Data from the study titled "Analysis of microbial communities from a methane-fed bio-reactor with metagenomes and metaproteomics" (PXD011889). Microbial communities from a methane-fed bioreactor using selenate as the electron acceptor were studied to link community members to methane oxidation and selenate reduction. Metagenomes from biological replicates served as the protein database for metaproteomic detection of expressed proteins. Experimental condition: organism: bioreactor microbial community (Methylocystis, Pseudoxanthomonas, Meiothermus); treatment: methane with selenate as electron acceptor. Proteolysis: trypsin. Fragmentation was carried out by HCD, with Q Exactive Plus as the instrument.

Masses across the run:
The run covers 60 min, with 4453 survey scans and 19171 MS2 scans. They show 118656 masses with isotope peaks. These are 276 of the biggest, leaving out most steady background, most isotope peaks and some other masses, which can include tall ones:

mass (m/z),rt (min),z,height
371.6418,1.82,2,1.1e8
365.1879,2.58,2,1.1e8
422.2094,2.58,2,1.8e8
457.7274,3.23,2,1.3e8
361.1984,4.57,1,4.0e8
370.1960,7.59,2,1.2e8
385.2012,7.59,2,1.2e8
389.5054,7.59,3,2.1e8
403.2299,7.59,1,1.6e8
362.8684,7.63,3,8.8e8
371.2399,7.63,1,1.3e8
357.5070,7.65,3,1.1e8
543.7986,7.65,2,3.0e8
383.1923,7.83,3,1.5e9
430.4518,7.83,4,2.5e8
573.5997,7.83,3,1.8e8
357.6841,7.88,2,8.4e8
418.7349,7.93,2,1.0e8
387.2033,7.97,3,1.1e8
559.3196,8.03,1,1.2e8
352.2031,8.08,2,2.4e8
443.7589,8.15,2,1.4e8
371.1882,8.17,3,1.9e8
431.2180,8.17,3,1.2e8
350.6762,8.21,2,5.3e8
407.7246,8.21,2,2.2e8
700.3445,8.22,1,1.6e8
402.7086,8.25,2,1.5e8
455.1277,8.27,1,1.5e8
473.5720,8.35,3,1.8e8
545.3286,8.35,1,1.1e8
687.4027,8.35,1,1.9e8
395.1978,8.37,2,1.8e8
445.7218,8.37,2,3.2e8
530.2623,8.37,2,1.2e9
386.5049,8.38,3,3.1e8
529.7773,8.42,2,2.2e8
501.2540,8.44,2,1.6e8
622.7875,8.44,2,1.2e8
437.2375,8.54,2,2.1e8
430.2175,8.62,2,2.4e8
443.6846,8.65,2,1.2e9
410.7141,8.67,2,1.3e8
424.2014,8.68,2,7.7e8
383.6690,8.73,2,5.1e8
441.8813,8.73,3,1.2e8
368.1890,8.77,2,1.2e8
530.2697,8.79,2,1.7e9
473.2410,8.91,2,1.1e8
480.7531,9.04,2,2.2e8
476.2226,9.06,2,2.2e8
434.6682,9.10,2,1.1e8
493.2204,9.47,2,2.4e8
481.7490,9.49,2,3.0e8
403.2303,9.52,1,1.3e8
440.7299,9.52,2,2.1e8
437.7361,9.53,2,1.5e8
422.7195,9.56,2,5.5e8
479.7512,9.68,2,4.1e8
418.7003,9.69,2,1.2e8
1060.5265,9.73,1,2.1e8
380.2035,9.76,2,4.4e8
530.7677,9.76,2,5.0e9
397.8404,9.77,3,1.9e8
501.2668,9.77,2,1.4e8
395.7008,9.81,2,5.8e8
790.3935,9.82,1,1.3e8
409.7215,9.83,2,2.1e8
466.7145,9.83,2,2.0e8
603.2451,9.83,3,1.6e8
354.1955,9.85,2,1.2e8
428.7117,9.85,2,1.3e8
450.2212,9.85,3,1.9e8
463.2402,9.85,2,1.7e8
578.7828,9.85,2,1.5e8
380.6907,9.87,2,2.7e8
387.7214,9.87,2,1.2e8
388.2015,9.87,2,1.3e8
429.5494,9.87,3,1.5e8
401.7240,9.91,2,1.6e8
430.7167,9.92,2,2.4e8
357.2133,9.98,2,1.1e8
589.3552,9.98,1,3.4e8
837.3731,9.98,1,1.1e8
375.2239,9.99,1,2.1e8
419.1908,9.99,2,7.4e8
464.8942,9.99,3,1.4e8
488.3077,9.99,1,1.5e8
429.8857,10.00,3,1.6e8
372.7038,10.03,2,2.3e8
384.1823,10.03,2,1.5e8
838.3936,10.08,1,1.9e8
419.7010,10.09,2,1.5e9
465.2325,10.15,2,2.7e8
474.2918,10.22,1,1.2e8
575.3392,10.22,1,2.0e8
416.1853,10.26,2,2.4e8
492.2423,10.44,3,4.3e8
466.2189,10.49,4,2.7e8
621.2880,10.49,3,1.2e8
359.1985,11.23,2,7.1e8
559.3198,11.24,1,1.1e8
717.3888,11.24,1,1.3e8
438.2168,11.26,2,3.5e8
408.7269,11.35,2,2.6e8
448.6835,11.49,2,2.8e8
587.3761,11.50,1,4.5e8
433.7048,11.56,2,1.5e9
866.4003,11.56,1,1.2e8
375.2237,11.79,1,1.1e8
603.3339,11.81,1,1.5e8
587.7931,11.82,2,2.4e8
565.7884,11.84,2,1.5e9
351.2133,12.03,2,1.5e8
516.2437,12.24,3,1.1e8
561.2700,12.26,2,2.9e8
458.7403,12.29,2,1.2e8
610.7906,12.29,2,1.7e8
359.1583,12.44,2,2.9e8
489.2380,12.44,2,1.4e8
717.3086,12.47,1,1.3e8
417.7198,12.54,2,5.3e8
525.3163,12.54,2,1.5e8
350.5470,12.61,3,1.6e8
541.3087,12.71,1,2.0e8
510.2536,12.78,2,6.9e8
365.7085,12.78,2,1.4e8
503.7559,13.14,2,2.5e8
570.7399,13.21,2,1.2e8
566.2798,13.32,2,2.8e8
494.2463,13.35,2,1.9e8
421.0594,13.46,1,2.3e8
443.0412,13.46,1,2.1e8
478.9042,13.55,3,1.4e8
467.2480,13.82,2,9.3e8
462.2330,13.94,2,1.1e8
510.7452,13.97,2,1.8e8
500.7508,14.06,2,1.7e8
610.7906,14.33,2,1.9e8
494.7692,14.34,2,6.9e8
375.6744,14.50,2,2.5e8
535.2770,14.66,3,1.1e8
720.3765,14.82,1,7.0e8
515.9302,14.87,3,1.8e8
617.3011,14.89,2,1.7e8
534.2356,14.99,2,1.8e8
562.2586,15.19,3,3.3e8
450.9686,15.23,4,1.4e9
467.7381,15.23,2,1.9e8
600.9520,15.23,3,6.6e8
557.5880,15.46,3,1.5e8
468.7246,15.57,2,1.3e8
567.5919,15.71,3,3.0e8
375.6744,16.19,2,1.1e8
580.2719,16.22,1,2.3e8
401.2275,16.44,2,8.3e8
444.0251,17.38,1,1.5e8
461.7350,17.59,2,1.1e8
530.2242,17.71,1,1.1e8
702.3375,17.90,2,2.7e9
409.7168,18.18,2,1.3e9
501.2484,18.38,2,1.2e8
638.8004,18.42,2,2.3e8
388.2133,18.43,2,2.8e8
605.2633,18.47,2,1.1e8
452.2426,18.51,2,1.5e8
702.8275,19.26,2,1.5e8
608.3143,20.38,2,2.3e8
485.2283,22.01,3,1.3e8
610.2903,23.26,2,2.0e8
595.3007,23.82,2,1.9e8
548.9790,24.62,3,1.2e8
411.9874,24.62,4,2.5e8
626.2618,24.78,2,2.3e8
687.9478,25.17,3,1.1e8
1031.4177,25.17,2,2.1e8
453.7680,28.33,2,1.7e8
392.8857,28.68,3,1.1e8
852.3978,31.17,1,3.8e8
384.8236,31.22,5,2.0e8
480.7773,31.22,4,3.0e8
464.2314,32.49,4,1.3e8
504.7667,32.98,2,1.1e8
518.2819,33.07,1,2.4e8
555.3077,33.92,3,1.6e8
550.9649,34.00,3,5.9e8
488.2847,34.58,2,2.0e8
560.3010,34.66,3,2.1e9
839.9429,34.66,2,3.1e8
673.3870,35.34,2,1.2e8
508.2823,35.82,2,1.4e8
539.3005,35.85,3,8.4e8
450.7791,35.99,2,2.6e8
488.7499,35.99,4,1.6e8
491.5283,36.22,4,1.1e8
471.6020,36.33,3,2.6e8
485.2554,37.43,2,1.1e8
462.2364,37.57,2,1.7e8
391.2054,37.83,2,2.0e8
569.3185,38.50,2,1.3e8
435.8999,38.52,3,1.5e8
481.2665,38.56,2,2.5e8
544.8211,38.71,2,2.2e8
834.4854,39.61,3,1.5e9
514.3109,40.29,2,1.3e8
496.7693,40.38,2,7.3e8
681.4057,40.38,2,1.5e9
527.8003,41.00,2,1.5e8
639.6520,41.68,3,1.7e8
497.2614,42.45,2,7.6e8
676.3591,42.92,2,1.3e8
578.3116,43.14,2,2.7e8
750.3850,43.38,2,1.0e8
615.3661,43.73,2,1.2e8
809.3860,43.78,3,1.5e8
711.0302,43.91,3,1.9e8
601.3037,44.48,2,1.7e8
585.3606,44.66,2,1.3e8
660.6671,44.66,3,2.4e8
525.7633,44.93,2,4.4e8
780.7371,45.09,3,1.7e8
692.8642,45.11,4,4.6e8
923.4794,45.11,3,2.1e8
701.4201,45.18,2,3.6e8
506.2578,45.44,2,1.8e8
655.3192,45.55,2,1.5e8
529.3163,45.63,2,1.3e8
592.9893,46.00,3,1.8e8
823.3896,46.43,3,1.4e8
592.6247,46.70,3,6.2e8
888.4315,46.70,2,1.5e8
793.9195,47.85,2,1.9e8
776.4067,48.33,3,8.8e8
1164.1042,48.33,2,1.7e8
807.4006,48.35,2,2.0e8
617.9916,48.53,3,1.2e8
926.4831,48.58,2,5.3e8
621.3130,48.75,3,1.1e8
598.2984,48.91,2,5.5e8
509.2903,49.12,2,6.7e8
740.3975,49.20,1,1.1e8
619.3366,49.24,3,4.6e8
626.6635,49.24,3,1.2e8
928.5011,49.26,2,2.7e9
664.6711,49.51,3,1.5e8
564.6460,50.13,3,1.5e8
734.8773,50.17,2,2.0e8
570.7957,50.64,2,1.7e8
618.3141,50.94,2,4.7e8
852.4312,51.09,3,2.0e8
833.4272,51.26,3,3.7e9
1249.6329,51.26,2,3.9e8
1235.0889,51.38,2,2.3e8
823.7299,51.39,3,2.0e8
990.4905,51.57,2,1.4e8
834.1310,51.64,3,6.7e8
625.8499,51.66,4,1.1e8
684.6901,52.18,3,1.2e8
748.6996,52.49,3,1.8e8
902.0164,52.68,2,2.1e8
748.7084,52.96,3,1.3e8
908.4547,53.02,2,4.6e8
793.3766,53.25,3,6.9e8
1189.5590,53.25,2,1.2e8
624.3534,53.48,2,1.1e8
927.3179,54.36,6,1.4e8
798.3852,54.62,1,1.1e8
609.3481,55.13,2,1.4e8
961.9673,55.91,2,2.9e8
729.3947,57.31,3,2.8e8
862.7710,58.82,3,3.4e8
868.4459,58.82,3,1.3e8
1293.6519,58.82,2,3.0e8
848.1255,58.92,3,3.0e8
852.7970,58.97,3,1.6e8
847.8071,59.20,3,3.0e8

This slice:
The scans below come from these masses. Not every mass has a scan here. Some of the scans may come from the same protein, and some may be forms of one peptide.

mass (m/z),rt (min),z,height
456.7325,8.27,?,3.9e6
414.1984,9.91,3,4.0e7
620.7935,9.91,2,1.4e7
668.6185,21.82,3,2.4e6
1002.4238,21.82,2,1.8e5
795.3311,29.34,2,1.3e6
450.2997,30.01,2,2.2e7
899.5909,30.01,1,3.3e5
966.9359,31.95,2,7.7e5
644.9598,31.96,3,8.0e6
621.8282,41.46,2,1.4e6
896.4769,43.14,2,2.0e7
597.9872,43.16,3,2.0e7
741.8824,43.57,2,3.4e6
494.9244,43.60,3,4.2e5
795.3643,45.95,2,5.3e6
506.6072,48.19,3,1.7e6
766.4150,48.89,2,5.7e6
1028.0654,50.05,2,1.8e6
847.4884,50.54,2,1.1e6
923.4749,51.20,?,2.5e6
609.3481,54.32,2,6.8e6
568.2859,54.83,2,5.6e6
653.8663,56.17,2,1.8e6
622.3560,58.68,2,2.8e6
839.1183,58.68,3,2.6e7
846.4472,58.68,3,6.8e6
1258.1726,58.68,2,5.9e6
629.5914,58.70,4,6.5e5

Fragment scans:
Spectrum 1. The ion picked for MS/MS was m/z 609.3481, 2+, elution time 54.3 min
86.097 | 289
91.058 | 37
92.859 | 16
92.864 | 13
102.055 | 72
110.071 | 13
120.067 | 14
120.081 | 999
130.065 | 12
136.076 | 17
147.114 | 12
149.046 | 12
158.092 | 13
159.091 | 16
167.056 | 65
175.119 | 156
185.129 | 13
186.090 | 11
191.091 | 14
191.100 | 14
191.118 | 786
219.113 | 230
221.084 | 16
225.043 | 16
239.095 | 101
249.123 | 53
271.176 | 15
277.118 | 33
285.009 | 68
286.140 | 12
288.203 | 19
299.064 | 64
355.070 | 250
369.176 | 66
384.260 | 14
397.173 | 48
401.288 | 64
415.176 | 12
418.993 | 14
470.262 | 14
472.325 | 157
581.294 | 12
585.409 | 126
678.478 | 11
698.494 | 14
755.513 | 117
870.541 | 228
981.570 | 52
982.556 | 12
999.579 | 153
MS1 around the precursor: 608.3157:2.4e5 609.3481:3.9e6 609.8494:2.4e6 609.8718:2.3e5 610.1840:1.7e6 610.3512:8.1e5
Annotation:
y1 +R	175.12
y2 +L	288.20
y3 +L	401.29
y4 +A	472.33
y5 +L	585.41
y6 +L	698.49
y7 +G	755.51
y8 +D	870.54
y9 +E	999.58
b2 +AF	219.11
y1-NH3	158.09
y2-NH3	271.18
y3-NH3	384.26
y9-H2O	981.57
y9-NH3	982.56
a2	191.12
int. LA	185.13
int. FE-CO	249.12
int. FE	277.12
int. DGL	286.14
Imm-L/I	86.10
Imm-E	102.06
Imm-F	120.08
Ranking:
- AFEDGLLALLR	confident, 99%

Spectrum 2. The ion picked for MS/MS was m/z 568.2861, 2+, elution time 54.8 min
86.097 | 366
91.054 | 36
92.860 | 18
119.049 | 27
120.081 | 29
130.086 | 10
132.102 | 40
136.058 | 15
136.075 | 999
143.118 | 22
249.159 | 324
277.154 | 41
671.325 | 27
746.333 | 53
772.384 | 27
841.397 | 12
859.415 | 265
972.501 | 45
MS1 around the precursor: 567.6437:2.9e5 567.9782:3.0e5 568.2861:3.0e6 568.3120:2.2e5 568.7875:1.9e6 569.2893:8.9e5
Annotation:
y1 +L	132.10
y7	772.38
y8 +S	859.42
y9 +L	972.50
b2 +YL	277.15
y8-H2O	841.40
a2	249.16
Imm-L/I	86.10
Imm-F	120.08
Imm-Y	136.08
Ranking:
- YLSTALFEGL with a sodium ion in place of a proton (+21.982 Da); the site is not settled	fairly confident, 90%

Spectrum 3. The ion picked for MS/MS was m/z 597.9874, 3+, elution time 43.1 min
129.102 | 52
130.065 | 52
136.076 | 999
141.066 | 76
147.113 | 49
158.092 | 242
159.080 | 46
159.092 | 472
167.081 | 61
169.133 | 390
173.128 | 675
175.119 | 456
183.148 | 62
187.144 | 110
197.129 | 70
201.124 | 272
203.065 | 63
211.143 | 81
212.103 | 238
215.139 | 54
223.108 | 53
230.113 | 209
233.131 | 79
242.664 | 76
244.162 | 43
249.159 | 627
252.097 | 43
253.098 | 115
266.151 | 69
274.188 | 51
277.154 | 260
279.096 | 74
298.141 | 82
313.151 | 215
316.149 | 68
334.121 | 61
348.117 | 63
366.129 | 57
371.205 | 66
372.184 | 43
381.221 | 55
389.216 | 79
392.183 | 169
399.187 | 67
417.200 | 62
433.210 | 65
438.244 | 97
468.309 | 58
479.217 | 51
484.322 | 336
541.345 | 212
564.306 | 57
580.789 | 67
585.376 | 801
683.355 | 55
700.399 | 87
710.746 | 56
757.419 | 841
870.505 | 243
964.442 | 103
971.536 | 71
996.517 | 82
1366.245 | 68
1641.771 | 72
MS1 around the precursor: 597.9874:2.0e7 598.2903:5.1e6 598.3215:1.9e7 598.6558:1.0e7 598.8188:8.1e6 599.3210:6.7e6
Annotation:
y1 +R	175.12
y2 +V	274.19
y4 +PL	484.32
y4(2+)	242.66
y5 +T	585.38
y6 +D	700.40
y7 +G	757.42
y8 +I	870.51
b2 +IY	277.15
b3 +D	392.18
b4 +S	479.22
y1-NH3	158.09
a2	249.16
int. SI-CO	173.13
int. PL-CO	183.15
int. IT-CO	187.14
int. IT-H2O	197.13
int. SI	201.12
int. DS	203.07
int. PL	211.14
int. TQ-H2O	212.10
int. IT	215.14
int. TQ	230.11
int. YD	279.10
int. DSI-H2O	298.14
int. DSI	316.15
int. YDS-H2O	348.12
int. YDS	366.13
int. DSIT	417.20
Imm-Y	136.08
Ranking:
- IYDSITQTIGDTPLVR	confident, 99%

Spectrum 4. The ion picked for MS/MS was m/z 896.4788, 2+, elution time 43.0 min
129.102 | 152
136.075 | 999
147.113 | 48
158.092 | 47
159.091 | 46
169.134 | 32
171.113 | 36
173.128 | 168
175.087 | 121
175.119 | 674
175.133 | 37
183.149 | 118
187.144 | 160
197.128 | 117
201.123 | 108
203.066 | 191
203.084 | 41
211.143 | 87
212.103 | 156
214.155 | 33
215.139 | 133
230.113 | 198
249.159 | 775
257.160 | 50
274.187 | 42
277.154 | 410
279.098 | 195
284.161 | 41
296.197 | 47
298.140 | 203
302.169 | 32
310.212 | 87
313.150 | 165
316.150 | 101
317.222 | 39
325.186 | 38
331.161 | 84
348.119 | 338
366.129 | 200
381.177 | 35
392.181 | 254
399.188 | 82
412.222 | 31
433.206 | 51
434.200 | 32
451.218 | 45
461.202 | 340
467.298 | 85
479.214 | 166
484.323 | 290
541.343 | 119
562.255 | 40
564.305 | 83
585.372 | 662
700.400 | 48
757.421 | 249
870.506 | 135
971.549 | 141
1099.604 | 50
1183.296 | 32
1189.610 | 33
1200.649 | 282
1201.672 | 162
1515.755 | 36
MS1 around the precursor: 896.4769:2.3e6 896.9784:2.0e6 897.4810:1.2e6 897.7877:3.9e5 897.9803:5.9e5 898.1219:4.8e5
Same neutral mass as scan 3, at another charge and at about the same time. The peaks in common include that scan's b4, y1, y2, y4, y5, y6, y7 and y8.
Annotation:
y1 +R	175.12
y2 +V	274.19
y4 +PL	484.32
y5 +T	585.37
y6 +D	700.40
y7 +G	757.42
y8 +I	870.51
y9 +T	971.55
y10 +Q	1099.60
y11 +T	1200.65
b2 +IY	277.15
b3 +D	392.18
b4 +S	479.21
y1-NH3	158.09
y2-NH3	257.16
y4-NH3	467.30
b4-H2O	461.20
a2	249.16
a4	451.22
int. IG	171.11
int. SI-CO	173.13
int. PL-CO	183.15
int. IT-CO	187.14
int. IT-H2O	197.13
int. SI	201.12
int. DS	203.07
int. PL	211.14
int. TQ-H2O	212.10
int. IT	215.14
int. TQ	230.11
int. YD	279.10
int. SIT-H2O	284.16
int. DSI-H2O	298.14
int. SIT	302.17
int. PLV	310.21
int. TQT-H2O	313.15
int. DSI	316.15
int. TQT	331.16
int. YDS-H2O	348.12
int. YDS	366.13
Imm-Y	136.08
Ranking:
- IYDSITQTIGDTPLVR	confident, 99%

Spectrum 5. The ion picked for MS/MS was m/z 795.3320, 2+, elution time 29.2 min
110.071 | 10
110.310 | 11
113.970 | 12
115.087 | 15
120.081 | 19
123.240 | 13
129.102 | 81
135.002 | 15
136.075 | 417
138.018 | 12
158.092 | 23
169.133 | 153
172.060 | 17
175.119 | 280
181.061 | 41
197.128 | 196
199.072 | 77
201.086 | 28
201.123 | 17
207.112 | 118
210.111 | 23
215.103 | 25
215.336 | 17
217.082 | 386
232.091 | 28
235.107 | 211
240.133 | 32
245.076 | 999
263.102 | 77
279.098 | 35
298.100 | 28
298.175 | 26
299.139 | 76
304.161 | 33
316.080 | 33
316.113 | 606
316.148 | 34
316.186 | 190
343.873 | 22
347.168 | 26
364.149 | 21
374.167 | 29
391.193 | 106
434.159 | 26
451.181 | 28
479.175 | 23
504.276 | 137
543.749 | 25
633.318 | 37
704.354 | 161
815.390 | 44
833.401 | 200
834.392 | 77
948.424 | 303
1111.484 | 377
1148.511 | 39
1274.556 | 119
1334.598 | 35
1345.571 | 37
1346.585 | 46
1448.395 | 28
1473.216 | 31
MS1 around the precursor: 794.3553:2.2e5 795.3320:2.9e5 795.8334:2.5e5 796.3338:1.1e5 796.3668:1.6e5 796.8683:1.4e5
Annotation:
y1 +R	175.12
y2 +E	304.16
y6	704.35
y7 +E	833.40
y8 +D	948.42
y9 +Y	1111.48
y10 +Y	1274.56
y11 +A	1345.57
b2 +DE	245.08
b3 +A	316.11
b4 +Y	479.18
y1-NH3	158.09
y7-H2O	815.39
b3-H2O	298.10
a2	217.08
a4	451.18
int. EA	201.09
int. AY-CO	207.11
int. AY	235.11
int. YD	279.10
int. EAY	364.15
Imm-Y	136.08
y11 M+1	1346.59
Ranking:
- DEAYYDEGELTER	confident, 99%

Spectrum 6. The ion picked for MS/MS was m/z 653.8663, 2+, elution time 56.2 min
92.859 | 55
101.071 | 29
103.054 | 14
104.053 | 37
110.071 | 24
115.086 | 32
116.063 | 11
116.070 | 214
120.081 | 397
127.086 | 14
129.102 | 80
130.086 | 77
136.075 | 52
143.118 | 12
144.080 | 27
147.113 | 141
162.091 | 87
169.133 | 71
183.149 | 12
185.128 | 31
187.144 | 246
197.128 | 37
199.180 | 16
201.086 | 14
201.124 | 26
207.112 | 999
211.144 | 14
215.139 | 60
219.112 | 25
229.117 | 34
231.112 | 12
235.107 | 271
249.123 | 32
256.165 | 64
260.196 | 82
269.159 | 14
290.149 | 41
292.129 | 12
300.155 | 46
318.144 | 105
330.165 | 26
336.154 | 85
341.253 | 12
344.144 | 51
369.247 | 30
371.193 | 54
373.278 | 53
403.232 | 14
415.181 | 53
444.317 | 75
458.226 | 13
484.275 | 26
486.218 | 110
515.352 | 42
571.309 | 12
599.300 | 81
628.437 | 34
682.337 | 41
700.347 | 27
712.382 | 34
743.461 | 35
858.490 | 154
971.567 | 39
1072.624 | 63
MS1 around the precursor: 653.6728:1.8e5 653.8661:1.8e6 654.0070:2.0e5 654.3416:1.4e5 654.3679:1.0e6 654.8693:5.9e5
Annotation:
y1 +K	147.11
y2 +I	260.20
y3 +L	373.28
y4 +A	444.32
y5 +A	515.35
y6 +L	628.44
y7 +D	743.46
y8 +D	858.49
y9 +L	971.57
y10 +T	1072.62
b2 +SF	235.11
b3 +T	336.15
y1-H2O	129.10
y1-NH3	130.09
b3-H2O	318.14
a2	207.11
int. LA	185.13
int. TL-CO	187.14
int. TL-H2O	197.13
int. LD-CO	201.12
int. TL	215.14
int. LD	229.12
int. FT-H2O	231.11
int. FT	249.12
int. LAA	256.17
int. DLA	300.16
int. TLD	330.17
int. LDD	344.14
int. LAAL	369.25
int. DLAA	371.19
int. DDLA	415.18
Imm-F	120.08
Ranking:
- SFTLDDLAALIK	confident, 99%

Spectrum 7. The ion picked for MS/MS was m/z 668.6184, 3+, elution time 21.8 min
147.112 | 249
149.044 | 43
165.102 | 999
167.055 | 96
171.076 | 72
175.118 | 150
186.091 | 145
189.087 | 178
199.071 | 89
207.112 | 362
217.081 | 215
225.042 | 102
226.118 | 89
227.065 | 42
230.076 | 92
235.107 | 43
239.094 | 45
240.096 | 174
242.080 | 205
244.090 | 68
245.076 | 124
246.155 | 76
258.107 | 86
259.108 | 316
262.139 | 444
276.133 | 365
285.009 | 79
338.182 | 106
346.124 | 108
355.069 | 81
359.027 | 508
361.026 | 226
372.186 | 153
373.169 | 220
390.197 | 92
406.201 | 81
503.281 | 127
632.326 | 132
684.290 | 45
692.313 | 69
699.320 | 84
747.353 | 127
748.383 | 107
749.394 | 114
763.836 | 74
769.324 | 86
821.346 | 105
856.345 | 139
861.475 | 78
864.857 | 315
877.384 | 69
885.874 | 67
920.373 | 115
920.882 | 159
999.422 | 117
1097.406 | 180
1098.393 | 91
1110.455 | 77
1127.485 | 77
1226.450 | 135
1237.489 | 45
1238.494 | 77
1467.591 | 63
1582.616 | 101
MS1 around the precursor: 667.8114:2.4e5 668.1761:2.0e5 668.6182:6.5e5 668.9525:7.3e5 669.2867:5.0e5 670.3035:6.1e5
Annotation:
y1 +K	147.11
y2 +D	262.14
y3 +Q	390.20
y4 +L	503.28
y5 +E	632.33
y6 +D	747.35
y8 +TE[+21.9819]	999.42
y9 +Q	1127.49
y11(2+) +QQ	692.31
y13(2+) +EE	821.35
y14(2+) +S	864.86
b2 +FQ	276.13
y3-H2O	372.19
y3-NH3	373.17
y9-NH3	1110.46
y10-NH3	1238.49
y14-NH3(2+)	856.35
y15-NH3(2+)	920.37
b2-NH3	259.11
int. SEE	346.12
y15-NH3(2+) M+1	920.88
Ranking:
- FQSEEQQQTEDELQDK with a sodium ion in place of a proton (+21.982 Da) (unlocalised)	fairly confident, 90%

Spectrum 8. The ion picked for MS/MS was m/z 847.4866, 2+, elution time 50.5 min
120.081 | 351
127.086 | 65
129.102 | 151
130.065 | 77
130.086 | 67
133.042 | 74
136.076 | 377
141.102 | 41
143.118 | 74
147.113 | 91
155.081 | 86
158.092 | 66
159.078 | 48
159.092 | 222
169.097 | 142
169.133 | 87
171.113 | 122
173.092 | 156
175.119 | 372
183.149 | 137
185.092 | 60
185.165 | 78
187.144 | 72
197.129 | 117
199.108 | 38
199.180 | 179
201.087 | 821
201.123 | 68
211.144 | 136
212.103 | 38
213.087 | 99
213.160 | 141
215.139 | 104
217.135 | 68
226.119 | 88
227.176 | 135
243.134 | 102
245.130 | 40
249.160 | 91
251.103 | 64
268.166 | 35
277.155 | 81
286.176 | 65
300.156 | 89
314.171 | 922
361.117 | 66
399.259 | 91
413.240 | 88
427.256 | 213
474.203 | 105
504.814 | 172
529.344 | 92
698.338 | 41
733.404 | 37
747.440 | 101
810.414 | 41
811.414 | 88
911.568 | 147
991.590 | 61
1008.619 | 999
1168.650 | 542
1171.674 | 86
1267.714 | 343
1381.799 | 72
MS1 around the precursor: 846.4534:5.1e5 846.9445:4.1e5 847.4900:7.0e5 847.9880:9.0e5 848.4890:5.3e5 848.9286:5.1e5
Annotation:
y1 +R	175.12
y5	529.34
y9	911.57
y10 +P	1008.62
y10(2+)	504.81
y11 +C[+57.0215]	1168.65
y12 +V	1267.71
y14(2+) +LI	747.44
b2 +AE	201.09
b3 +L	314.17
b4 +I	427.26
y1-NH3	158.09
y10-NH3	991.59
a2	173.09
a3	286.18
a4	399.26
int. PA-CO	141.10
int. AV-CO	143.12
int. PA	169.10
int. AV	171.11
int. IV-CO	185.17
int. TL-CO	187.14
int. TL-H2O	197.13
int. LI-CO	199.18
int. IV	213.16
int. TL	215.14
int. LI	227.18
int. EL	243.13
Imm-C(cam)	133.04
Ranking:
- AELIVC[+57.0215]PPATLIAVAR	confident, 99%

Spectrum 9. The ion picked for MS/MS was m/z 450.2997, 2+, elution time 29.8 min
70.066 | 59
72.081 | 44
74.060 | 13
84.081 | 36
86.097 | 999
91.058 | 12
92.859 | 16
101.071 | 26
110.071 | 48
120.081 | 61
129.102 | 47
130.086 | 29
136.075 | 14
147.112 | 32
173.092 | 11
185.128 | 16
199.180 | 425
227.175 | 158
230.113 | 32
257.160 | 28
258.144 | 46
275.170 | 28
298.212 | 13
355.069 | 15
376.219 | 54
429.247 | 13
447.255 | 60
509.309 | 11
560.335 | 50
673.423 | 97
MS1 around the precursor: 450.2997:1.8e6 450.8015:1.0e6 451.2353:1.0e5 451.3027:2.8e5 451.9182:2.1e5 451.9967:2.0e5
Annotation:
y1 +K	147.11
y2 +Q	275.17
y3 +T	376.22
y4 +A	447.26
y5 +L	560.34
y6 +L	673.42
b2 +LI	227.18
y1-H2O	129.10
y1-NH3	130.09
y2-H2O	257.16
y2-NH3	258.14
y4-H2O	429.25
a2	199.18
int. AT	173.09
int. LA	185.13
int. TQ	230.11
int. LLA	298.21
Imm-T	74.06
Imm-K-NH3	84.08
Imm-L/I	86.10
Imm-Q	101.07
Ranking:
- LILLATQK	confident, 99%

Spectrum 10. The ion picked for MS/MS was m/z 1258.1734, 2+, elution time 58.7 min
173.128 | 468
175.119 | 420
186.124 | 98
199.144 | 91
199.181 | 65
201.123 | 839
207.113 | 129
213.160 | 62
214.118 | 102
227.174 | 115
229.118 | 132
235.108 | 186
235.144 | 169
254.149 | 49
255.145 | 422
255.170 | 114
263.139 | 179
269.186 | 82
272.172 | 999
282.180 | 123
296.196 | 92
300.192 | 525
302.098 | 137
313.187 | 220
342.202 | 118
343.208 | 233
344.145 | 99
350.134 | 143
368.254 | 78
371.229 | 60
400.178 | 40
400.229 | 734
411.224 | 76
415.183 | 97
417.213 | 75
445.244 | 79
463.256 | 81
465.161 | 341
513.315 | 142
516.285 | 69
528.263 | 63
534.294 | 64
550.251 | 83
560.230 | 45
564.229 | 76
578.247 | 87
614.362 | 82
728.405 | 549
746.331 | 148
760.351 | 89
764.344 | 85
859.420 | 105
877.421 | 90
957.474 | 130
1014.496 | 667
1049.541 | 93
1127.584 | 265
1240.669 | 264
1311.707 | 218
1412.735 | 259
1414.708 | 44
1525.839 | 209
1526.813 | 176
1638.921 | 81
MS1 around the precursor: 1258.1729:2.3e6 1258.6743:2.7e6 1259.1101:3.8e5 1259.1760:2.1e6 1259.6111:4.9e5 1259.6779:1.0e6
Annotation:
y1 +R	175.12
y2 +P	272.17
y3 +A	343.21
y4 +G	400.23
y5 +I	513.32
y6 +T	614.36
y7 +N	728.41
y9 +ND	957.47
y10 +G	1014.50
y11 +I	1127.58
y12 +L	1240.67
y13 +A	1311.71
y14 +T	1412.74
y15 +L	1525.84
y16 +L	1638.92
b2 +SL	201.12
b3 +V	300.19
b4 +Y	463.26
b5 +A	534.29
b7 +DD	764.34
b8 +L	877.42
y2-NH3	255.15
b3-H2O	282.18
b4-H2O	445.24
b5-H2O	516.29
b7-H2O	746.33
b8-H2O	859.42
a2	173.13
int. LL-CO	199.18
int. YA-CO	207.11
int. LV	213.16
int. LL	227.17
int. DL	229.12
int. YA	235.11
int. VY-CO	235.14
int. VY	263.14
int. ADD	302.10
int. DLL	342.20
int. DDL	344.15
int. YAD	350.13
int. ADDL	415.18
int. YADD	465.16
Ranking:
- SLVYADDLLLTALIGNDNTIGAPR	confident, 99%

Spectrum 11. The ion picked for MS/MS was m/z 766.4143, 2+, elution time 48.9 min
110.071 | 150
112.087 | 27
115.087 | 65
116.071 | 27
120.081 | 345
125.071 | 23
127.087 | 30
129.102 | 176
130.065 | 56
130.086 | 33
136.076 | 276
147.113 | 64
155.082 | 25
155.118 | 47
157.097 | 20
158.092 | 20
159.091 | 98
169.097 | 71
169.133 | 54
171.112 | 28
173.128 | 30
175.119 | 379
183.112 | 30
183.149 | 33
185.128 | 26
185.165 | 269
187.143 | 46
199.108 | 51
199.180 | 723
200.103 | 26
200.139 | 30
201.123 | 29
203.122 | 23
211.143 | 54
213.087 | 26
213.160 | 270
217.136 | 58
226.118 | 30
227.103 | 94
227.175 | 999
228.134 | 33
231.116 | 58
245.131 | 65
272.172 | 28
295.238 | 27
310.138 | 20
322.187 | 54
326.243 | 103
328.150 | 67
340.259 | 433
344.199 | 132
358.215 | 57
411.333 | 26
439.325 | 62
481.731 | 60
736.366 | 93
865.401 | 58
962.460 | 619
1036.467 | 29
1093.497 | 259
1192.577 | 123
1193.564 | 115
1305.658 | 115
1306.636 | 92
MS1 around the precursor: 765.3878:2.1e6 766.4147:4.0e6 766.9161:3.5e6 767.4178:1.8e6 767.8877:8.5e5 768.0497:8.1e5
Annotation:
y1 +R	175.12
y6	736.37
y7 +E	865.40
y8 +P	962.46
y8(2+)	481.73
y9 +M	1093.50
y10 +V	1192.58
y11 +L	1305.66
b2 +LI	227.18
b3 +L	340.26
b4 +V	439.33
y1-NH3	158.09
a2	199.18
a4	411.33
int. SL-CO	173.13
int. SL-H2O	183.11
int. LV-CO	185.17
int. PE-CO	199.11
int. SL	201.12
int. VM-CO	203.12
int. LV	213.16
int. PE	227.10
int. VM	231.12
int. ILV	326.24
int. LVM	344.20
Imm-R-NH3	112.09
Ranking:
- LILVMPESMSLE[+14.0157]R	leaning, 80%

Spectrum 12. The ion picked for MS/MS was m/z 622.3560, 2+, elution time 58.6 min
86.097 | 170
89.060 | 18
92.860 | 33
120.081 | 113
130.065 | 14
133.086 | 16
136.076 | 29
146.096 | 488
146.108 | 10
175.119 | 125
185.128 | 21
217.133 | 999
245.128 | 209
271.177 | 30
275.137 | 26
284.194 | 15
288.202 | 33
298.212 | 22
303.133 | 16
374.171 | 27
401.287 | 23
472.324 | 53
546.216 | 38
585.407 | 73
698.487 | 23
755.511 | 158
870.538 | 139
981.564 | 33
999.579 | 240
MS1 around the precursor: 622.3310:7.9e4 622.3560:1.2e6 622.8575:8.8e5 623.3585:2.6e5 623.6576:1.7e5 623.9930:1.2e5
Relative to scan 1, this peptide measures about 26.02 Da heavier. The peaks in common include that scan's y2, y3, y4, y5, y6, y7, y8 and y9. Moved by the same mass: scan 1's b2 to 245.13.
Annotation:
y1 +R	175.12
y2 +L	288.20
y3 +L	401.29
y4 +A	472.32
y5 +L	585.41
y6 +L	698.49
y7 +G	755.51
y8 +D	870.54
y9 +E	999.58
b2 +[+26.0157]-AF	245.13
b3 +E	374.17
b5 +DG	546.22
y2-NH3	271.18
y9-H2O	981.56
a2	217.13
int. LA	185.13
int. GLL	284.19
int. LLA	298.21
Imm-L/I	86.10
Imm-F	120.08
Ranking:
- [+26.0157]-AFEDGLLALLR	leaning, 80%

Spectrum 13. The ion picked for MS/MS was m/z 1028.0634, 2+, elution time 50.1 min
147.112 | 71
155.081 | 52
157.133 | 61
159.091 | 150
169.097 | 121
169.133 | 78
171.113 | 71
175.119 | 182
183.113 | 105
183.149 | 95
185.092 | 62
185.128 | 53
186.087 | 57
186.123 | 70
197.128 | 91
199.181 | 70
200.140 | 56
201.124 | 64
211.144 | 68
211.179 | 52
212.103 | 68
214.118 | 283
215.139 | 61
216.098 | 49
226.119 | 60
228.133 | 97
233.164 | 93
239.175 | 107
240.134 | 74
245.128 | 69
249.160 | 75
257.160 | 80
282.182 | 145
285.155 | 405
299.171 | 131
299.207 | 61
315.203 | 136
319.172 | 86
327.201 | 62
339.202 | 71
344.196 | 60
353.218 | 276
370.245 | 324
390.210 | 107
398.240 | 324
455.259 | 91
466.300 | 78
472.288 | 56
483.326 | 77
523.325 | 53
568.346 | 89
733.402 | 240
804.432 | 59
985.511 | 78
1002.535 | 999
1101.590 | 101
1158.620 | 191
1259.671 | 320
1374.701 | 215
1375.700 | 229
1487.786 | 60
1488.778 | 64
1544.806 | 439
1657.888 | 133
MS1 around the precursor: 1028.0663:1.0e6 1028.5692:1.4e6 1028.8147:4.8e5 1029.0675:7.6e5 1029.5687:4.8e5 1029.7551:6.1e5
Annotation:
y1 +R	175.12
y3 +SG	319.17
y4 +A	390.21
y7 +PFV	733.40
y8 +A	804.43
y10 +PT	1002.54
y12 +GV	1158.62
y13 +T	1259.67
y14 +D	1374.70
y15 +L	1487.79
y16 +G	1544.81
y17 +I	1657.89
b3 +GGV	214.12
b4 +A	285.16
b5 +L	398.24
b7 +IG	568.35
y10-NH3	985.51
a3	186.12
a4	257.16
a5	370.25
int. AL-CO	157.13
int. AP	169.10
int. VP-CO	169.13
int. VA	171.11
int. AL	185.13
int. VP	197.13
int. ASG	216.10
int. GVA	228.13
int. PF	245.13
int. PFV	344.20
y14 M+1	1375.70
y15 M+1	1488.78
Ranking:
- GGVALIGLDTGVPTAPFVASGR	confident, 99%

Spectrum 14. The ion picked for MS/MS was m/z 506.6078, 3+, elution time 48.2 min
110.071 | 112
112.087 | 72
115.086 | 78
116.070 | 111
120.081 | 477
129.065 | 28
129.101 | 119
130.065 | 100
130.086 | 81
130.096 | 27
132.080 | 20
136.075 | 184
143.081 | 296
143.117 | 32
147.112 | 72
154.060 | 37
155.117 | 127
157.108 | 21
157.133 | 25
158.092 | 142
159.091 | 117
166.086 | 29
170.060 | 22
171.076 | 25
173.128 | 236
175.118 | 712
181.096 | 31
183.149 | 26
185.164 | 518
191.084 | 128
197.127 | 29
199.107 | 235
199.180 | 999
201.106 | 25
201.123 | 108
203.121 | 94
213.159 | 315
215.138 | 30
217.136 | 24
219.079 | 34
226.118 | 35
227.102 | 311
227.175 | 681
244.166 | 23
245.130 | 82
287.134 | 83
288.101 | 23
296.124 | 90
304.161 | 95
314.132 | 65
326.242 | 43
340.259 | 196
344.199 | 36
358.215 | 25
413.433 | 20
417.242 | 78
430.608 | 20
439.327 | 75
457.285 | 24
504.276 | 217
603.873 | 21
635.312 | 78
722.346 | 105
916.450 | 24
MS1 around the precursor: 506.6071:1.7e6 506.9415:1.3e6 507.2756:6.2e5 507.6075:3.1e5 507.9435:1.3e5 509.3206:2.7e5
Annotation:
y1 +R	175.12
y2 +E	304.16
y3 +L	417.24
y4 +S	504.28
y5 +M	635.31
y6 +S	722.35
b2 +LI	227.18
b3 +L	340.26
b4 +V	439.33
y1-H2O	157.11
y1-NH3	158.09
y2-NH3	287.13
a2	199.18
int. SL-CO	173.13
int. LV-CO	185.16
int. SM-CO	191.08
int. PE-CO	199.11
int. SL	201.12
int. LV	213.16
int. SM	219.08
int. PE	227.10
int. PES-H2O	296.12
int. PES	314.13
int. ILV	326.24
int. LVM	344.20
int. ILVM	457.29
Imm-R-NH3	112.09
Ranking:
- LILVMPESMSLER	tentative, 50%
- LILVMPESMSIER	tentative, 50%
The sequence fits with Ile and with Leu.

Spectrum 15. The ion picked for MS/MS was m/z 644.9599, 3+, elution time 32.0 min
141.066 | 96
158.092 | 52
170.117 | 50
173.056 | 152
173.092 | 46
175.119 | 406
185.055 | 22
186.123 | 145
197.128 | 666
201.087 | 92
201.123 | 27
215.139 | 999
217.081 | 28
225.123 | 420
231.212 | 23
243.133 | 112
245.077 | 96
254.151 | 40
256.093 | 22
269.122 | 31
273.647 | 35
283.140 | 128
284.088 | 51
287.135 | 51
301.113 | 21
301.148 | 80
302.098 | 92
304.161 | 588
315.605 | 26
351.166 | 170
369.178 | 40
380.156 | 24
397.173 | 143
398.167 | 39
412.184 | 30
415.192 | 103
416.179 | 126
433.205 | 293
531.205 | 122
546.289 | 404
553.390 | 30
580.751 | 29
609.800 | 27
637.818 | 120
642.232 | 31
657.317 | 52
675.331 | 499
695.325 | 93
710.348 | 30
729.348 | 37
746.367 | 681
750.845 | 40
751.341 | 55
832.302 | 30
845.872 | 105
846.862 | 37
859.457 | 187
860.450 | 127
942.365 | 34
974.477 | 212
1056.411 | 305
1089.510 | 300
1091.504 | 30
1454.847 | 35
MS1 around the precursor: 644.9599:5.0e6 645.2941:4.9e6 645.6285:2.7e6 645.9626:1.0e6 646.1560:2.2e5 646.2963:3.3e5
Annotation:
y1 +R	175.12
y2 +E	304.16
y3 +E	433.21
y4 +L	546.29
y4(2+)	273.65
y5 +E	675.33
y6 +A	746.37
y7 +L	859.46
y8 +D	974.48
y9 +D	1089.51
y11(2+) +GK	637.82
y12(2+) +D	695.33
y15(2+) +GDE	845.87
b2 +EL	243.13
b14(2+)	750.85
y1-NH3	158.09
y2-NH3	287.14
y3-H2O	415.19
y3-NH3	416.18
y5-H2O	657.32
y6-NH3	729.35
y13-NH3(2+)	751.34
b2-H2O	225.12
b4-H2O	397.17
b9-NH3	942.37
b10-H2O	1056.41
a2	215.14
int. GD	173.06
int. AE-CO	173.09
int. GK	186.12
int. AE	201.09
int. DE-CO	217.08
int. DE	245.08
int. GDE-H2O	284.09
int. DGK	301.15
int. GDE	302.10
Ranking:
- ELGDEDGKDDLAELEER	confident, 99%

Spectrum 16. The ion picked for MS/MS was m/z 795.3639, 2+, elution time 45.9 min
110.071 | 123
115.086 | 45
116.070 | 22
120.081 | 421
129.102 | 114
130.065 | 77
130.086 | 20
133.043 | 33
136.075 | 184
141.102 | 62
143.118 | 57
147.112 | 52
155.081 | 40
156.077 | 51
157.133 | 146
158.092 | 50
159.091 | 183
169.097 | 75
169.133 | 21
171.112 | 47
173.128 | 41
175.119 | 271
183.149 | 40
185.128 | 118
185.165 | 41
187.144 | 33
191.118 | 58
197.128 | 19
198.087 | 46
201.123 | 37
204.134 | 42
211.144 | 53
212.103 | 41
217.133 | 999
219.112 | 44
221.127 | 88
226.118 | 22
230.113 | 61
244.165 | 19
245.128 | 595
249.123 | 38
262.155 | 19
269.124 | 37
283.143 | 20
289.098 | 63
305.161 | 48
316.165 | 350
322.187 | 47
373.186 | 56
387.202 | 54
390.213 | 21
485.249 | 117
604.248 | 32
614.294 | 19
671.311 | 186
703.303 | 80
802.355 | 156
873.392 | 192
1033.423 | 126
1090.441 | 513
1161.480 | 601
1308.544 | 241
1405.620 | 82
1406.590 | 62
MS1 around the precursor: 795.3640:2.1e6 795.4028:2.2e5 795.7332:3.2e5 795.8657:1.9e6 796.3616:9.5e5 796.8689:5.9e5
Annotation:
y1 +R	175.12
y2 +F	322.19
y3 +Y	485.25
y4 +E	614.29
y5 +G	671.31
y6 +M	802.36
y7 +A	873.39
y8 +C[+57.0215]	1033.42
y9 +G	1090.44
y10 +A	1161.48
y11 +F	1308.54
y12(2+) +P	703.30
b2 +LA	185.13
y1-NH3	158.09
y2-NH3	305.16
a2	157.13
int. AP-CO	141.10
int. AP	169.10
int. FA-CO	191.12
int. PF-CO	217.13
int. FA	219.11
int. PF	245.13
int. AGC[+57.0215]	289.10
int. APF	316.17
int. PFAG	373.19
int. APFA	387.20
Imm-F	120.08
Imm-C(cam)	133.04
Imm-Y	136.08
Ranking:
- LAPFAGC[+57.0215]AMGEYFR	confident, 99%

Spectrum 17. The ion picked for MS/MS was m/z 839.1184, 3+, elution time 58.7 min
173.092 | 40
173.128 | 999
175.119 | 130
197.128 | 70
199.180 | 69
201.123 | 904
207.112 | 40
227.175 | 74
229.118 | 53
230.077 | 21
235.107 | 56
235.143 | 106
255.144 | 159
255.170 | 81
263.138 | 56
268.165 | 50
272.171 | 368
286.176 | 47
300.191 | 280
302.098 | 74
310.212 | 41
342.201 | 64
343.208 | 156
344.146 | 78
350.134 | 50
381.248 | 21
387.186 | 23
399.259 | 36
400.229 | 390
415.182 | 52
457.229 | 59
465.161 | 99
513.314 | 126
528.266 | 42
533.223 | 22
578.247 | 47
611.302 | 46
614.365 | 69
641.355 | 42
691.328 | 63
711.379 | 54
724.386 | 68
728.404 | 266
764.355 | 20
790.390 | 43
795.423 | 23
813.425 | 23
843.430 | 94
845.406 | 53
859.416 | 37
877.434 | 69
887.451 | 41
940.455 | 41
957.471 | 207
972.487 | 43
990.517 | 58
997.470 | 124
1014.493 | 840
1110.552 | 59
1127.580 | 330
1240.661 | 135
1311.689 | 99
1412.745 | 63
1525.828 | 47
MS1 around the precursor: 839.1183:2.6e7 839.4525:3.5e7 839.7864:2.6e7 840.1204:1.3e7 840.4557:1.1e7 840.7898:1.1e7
The same neutral mass as scan 10, in a different charge state and at about the same time. Recurring here: scan 10's y7, y9, y10, y11, y12, y13, y14 and y15.
Annotation:
y1 +R	175.12
y2 +P	272.17
y3 +A	343.21
y4 +G	400.23
y5 +I	513.31
y6 +T	614.37
y7 +N	728.40
y8 +D	843.43
y9 +N	957.47
y10 +G	1014.49
y11 +I	1127.58
y12 +L	1240.66
y13 +A	1311.69
y14 +T	1412.75
y15 +L	1525.83
b2 +SL	201.12
b3 +V	300.19
b8	877.43
b9 +L	990.52
y2-NH3	255.14
y7-NH3	711.38
y9-NH3	940.46
y10-NH3	997.47
y11-NH3	1110.55
b8-H2O	859.42
a2	173.13
int. TA	173.09
int. LL-CO	199.18
int. YA-CO	207.11
int. LL	227.18
int. DL	229.12
int. ND	230.08
int. YA	235.11
int. VY-CO	235.14
int. VY	263.14
int. LTA-H2O	268.17
int. LTA	286.18
int. ADD	302.10
int. DLL	342.20
int. DDL	344.15
int. YAD	350.13
int. LLTA	399.26
int. ADDL	415.18
int. DDLL	457.23
int. YADD	465.16
Ranking:
- SLVYADDLLLTALIGNDNTIGAPR	confident, 99%

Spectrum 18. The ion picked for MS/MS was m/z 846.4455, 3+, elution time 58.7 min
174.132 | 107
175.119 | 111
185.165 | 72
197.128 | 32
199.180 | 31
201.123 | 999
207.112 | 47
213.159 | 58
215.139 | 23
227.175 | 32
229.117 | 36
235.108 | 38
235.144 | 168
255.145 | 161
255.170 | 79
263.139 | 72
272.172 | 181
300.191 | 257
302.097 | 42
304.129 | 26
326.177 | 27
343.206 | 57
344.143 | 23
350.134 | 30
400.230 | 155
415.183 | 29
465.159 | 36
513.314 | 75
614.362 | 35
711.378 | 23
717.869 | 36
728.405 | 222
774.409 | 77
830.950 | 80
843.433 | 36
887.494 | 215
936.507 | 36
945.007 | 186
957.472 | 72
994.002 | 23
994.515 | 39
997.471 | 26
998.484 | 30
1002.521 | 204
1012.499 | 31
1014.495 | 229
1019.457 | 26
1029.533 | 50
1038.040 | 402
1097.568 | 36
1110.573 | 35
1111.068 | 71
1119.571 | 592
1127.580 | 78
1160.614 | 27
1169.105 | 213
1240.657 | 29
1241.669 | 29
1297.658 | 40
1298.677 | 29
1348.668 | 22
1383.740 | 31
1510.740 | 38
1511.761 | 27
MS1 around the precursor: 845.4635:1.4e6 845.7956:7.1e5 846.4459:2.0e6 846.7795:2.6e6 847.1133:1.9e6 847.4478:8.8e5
Annotation: none made
Ranking: unidentified

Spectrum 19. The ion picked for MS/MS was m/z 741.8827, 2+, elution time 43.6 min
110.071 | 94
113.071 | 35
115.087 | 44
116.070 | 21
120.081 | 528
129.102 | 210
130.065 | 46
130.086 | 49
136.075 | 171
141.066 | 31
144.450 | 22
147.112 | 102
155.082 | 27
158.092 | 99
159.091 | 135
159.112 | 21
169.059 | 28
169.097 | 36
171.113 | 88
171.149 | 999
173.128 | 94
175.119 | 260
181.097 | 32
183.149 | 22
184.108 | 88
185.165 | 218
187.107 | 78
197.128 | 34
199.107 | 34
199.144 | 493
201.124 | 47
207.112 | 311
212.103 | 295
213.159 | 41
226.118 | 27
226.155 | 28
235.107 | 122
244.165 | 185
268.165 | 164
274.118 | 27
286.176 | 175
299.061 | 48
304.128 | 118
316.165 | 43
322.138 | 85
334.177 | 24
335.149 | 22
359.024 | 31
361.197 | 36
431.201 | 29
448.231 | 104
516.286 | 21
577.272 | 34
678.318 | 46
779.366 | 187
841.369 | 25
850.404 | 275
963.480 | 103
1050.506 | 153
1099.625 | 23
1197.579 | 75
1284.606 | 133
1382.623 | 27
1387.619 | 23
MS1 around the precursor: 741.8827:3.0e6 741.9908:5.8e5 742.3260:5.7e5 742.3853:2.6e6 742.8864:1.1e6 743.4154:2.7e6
Annotation:
y1 +R	175.12
y2 +W	361.20
y3 +S	448.23
y4 +E	577.27
y5 +T	678.32
y6 +T	779.37
y7 +A	850.40
y8 +L	963.48
y9 +S	1050.51
y10 +F	1197.58
y11 +S	1284.61
b2 +VV	199.14
b3 +S	286.18
y1-NH3	158.09
y3-NH3	431.20
b3-H2O	268.17
a2	171.15
int. VS-CO	159.11
int. VS-H2O	169.10
int. SL-CO	173.13
int. VS	187.11
int. SL	201.12
int. SF-CO	207.11
int. SF	235.11
int. SW	274.12
int. SFS-H2O	304.13
int. VSF-H2O	316.17
int. SFS	322.14
int. VSF	334.18
Imm-F	120.08
Imm-W	159.09
Ranking:
- VVSFSLATTESWR	confident, 99%

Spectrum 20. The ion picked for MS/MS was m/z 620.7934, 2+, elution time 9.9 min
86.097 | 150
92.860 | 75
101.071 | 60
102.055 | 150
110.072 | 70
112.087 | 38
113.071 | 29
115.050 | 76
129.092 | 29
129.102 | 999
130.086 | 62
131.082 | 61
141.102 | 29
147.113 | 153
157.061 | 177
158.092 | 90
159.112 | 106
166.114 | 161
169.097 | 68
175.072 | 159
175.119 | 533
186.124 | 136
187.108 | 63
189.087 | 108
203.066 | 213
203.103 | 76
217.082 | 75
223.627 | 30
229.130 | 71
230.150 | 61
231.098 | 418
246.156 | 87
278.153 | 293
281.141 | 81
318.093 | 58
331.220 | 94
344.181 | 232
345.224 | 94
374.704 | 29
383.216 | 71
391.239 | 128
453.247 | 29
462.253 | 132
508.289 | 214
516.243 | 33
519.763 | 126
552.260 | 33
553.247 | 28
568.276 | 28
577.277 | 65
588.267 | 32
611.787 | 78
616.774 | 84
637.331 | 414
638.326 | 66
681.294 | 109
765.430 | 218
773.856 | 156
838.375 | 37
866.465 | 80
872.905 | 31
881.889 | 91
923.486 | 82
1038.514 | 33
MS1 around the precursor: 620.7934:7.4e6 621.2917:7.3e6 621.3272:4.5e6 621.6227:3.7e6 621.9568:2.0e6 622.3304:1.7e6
Annotation:
y1 +R	175.12
y2 +A	246.16
y3 +V	345.22
y4 +Y	508.29
y5 +E	637.33
y6 +K	765.43
y6(2+)	383.22
y7 +T	866.47
y8 +G	923.49
y8(2+)	462.25
y9 +D	1038.51
y9(2+)	519.76
y10(2+) +D	577.28
b2 +SD	203.07
b3 +D	318.09
y1-NH3	158.09
y2-NH3	229.13
y6-NH3(2+)	374.70
y8-H2O(2+)	453.25
y10-H2O(2+)	568.28
a2	175.07
parent-H2O(2+)	611.79
Imm-E	102.06
Imm-R-NH3	112.09
Ranking:
- SDDGTKEYVAR	confident, 99%

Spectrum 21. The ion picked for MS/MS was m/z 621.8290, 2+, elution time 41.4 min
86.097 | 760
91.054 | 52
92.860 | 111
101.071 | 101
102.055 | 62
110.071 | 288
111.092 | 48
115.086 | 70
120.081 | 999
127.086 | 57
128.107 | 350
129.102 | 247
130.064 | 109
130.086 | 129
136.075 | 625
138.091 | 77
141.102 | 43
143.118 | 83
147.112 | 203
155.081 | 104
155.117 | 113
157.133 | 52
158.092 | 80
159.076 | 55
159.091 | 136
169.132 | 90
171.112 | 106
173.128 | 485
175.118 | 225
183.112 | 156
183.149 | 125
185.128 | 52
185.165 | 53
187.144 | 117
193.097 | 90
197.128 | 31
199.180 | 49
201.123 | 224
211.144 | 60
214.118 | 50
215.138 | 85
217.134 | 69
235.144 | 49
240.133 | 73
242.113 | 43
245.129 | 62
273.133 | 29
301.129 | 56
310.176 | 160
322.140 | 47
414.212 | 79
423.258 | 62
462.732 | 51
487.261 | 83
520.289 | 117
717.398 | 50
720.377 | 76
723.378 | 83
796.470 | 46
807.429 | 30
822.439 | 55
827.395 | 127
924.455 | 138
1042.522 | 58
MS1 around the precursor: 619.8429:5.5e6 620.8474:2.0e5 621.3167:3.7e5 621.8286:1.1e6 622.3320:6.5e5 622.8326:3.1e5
Annotation:
y1 +K	147.11
y2 +Y	310.18
y3 +L	423.26
y5 +NW	723.38
y6 +V	822.44
y8 +GY	1042.52
b2 +VT	201.12
y1-H2O	129.10
y1-NH3	130.09
b2-H2O	183.11
b3-H2O	240.13
a2	173.13
int. TGY	322.14
int. NWL	414.21
Imm-L/I	86.10
Imm-Y	136.08
Imm-W	159.09
Ranking:
- VTGYVNWLYK	confident, 99%

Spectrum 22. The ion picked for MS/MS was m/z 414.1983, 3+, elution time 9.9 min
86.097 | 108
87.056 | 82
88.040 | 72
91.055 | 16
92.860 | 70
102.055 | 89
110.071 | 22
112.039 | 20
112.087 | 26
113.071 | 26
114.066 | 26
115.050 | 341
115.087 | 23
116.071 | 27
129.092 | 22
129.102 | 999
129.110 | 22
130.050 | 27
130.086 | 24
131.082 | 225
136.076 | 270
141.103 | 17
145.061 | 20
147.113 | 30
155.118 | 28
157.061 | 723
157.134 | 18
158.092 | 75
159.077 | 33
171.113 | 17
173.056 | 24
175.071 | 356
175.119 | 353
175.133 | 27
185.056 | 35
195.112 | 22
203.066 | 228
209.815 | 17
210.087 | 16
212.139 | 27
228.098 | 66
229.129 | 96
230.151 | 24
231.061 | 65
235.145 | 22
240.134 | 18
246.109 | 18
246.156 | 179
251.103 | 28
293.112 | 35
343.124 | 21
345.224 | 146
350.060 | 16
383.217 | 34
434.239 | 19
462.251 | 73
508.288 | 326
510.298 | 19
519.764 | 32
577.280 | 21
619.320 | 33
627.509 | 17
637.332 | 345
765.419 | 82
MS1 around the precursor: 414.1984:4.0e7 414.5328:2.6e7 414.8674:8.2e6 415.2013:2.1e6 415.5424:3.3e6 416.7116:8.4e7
The same neutral mass as scan 20, in a different charge state and at about the same time. Recurring here: that scan's y3, y4, y5, y6, y6(2+), y8(2+), y9(2+) and y10(2+).
Annotation:
y1 +R	175.12
y2 +A	246.16
y3 +V	345.22
y4 +Y	508.29
y5 +E	637.33
y6 +K	765.42
y6(2+)	383.22
y8(2+) +GT	462.25
y9(2+) +D	519.76
y10(2+) +D	577.28
b2 +SD	203.07
y1-NH3	158.09
y2-NH3	229.13
y5-H2O	619.32
b2-H2O	185.06
a2	175.07
int. GT-CO	131.08
int. DG-CO	145.06
int. GT	159.08
int. VA	171.11
int. DG	173.06
int. TK-H2O	212.14
int. TK	230.15
int. DD	231.06
int. EY	293.11
Imm-D	88.04
Imm-E	102.06
Imm-R-NH3	112.09
Imm-Y	136.08
Ranking:
- SDDGTKEYVAR	confident, 99%

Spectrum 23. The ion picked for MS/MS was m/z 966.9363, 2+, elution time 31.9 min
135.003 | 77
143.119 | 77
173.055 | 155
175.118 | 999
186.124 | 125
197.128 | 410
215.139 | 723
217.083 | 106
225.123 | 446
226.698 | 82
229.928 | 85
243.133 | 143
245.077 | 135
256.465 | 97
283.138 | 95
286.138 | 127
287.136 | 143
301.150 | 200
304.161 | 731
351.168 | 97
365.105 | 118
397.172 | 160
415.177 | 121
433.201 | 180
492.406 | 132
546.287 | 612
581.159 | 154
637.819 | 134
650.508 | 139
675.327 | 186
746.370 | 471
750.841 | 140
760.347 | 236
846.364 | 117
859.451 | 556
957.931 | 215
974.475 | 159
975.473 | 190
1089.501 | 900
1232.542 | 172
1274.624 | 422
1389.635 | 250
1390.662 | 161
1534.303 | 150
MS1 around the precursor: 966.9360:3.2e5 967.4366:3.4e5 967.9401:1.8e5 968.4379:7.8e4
Same neutral mass as scan 15, in a different charge state and at about the same time. The peaks in common include scan 15's y3, y4, y5, y6, y7, y8, y9 and y11(2+).
Annotation:
y1 +R	175.12
y2 +E	304.16
y3 +E	433.20
y4 +L	546.29
y5 +E	675.33
y6 +A	746.37
y7 +L	859.45
y8 +D	974.48
y9 +D	1089.50
y11 +GK	1274.62
y11(2+)	637.82
y12 +D	1389.64
b2 +EL	243.13
b4 +GD	415.18
b14(2+)	750.84
y2-NH3	287.14
b2-H2O	225.12
b4-H2O	397.17
a2	215.14
parent-H2O(2+)	957.93
int. GD	173.06
int. GK	186.12
int. DE-CO	217.08
int. DE	245.08
int. LGD	286.14
int. DGK	301.15
y8 M+1	975.47
Ranking:
- ELGDEDGKDDLAELEER	confident, 99%

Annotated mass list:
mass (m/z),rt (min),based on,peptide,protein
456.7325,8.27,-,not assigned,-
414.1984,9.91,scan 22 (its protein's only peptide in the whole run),SDDGTKEYVAR,Uncharacterized protein (A0A9W6GW64) (rests on one peptide)
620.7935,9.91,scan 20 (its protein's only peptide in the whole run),SDDGTKEYVAR,Uncharacterized protein (A0A9W6GW64) (rests on one peptide)
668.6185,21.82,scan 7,FQSEEQQQTEDELQDK with a sodium ion in place of a proton (+21.982 Da) (unlocalised),"CSN2 of Bos taurus, a contaminant"
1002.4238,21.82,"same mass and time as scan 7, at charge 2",FQSEEQQQTEDELQDK with a sodium ion in place of a proton (+21.982 Da) (unlocalised),"CSN2 of Bos taurus, a contaminant"
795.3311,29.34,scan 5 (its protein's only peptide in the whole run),DEAYYDEGELTER,metS (rests on one peptide)
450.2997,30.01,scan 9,LILLATQK,lon
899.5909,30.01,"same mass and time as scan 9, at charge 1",LILLATQK,lon
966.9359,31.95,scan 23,ELGDEDGKDDLAELEER,lon
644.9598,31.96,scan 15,ELGDEDGKDDLAELEER,lon
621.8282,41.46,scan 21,VTGYVNWLYK,Metallophosphoesterase (A0A9W6LSL8)
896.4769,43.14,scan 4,IYDSITQTIGDTPLVR,cysteine synthase (A0A9W6GXR1)
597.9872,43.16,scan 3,IYDSITQTIGDTPLVR,cysteine synthase (A0A9W6GXR1)
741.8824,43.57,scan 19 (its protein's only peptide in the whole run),VVSFSLATTESWR,Single-stranded DNA-binding protein (A0A9W6LSP8) (rests on one peptide)
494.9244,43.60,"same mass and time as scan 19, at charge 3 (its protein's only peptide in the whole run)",VVSFSLATTESWR,Single-stranded DNA-binding protein (A0A9W6LSP8) (rests on one peptide)
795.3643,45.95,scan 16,LAPFAGC[+57.0215]AMGEYFR,atpA
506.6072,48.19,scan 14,LILVMPESMSLER (I or L uncertain),cysteine synthase (A0A9W6GXR1)
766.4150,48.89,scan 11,LILVMPESMSLE[+14.0157]R (uncertain),"cysteine synthase (A0A9W6GXR1), if the peptide is right"
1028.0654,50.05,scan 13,GGVALIGLDTGVPTAPFVASGR,a variant or close relative of Metallophosphoesterase (A0A9W6LSL8)
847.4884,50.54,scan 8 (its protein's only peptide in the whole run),AELIVC[+57.0215]PPATLIAVAR,tpiA (rests on one peptide)
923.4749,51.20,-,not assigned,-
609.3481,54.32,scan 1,AFEDGLLALLR,atpA
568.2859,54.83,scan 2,"YLSTALFEGL, carrying a sodium ion in place of a proton (+21.982 Da) at an undetermined site",cysteine synthase (A0A9W6GXR1)
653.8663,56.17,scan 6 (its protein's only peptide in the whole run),SFTLDDLAALIK,hisE (rests on one peptide)
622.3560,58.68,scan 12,[+26.0157]-AFEDGLLALLR (uncertain),"atpA, if the peptide is right"
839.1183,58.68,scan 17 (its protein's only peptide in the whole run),SLVYADDLLLTALIGNDNTIGAPR,TonB-dependent receptor (A0ABX6EM50) (rests on one peptide)
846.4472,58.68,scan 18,not assigned,-
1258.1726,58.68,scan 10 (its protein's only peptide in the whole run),SLVYADDLLLTALIGNDNTIGAPR,TonB-dependent receptor (A0ABX6EM50) (rests on one peptide)
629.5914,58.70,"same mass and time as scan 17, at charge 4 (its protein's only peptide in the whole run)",SLVYADDLLLTALIGNDNTIGAPR,TonB-dependent receptor (A0ABX6EM50) (rests on one peptide)

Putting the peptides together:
- Scans 1 and 16: 2 peptides of ATP synthase subunit alpha (atpA, A0A9W6GX68, Methylocystis echinoides). These scans cover residues 245-258 and 463-473 of its 509 residues. Scan 12 may belong here too.
- Scans 2, 3, 4 and 14: 3 peptides of cysteine synthase (cysK_2, A0A9W6GXR1, Methylocystis echinoides). These scans cover residues 19-34, 109-121 and 318-327 of its 327 residues. Scan 11 may belong here too.
- Scans 9, 15 and 23: 2 peptides of Lon protease (lon, A0ABX6ELR3, Methylocystis rosea). These scans cover residues 55-62 and 246-262 of its 807 residues.
- Scans 13 and 21: 2 peptides of Metallophosphoesterase (LMG27198_26290, A0A9W6LSL8, Methylocystis echinoides) or of its close relatives.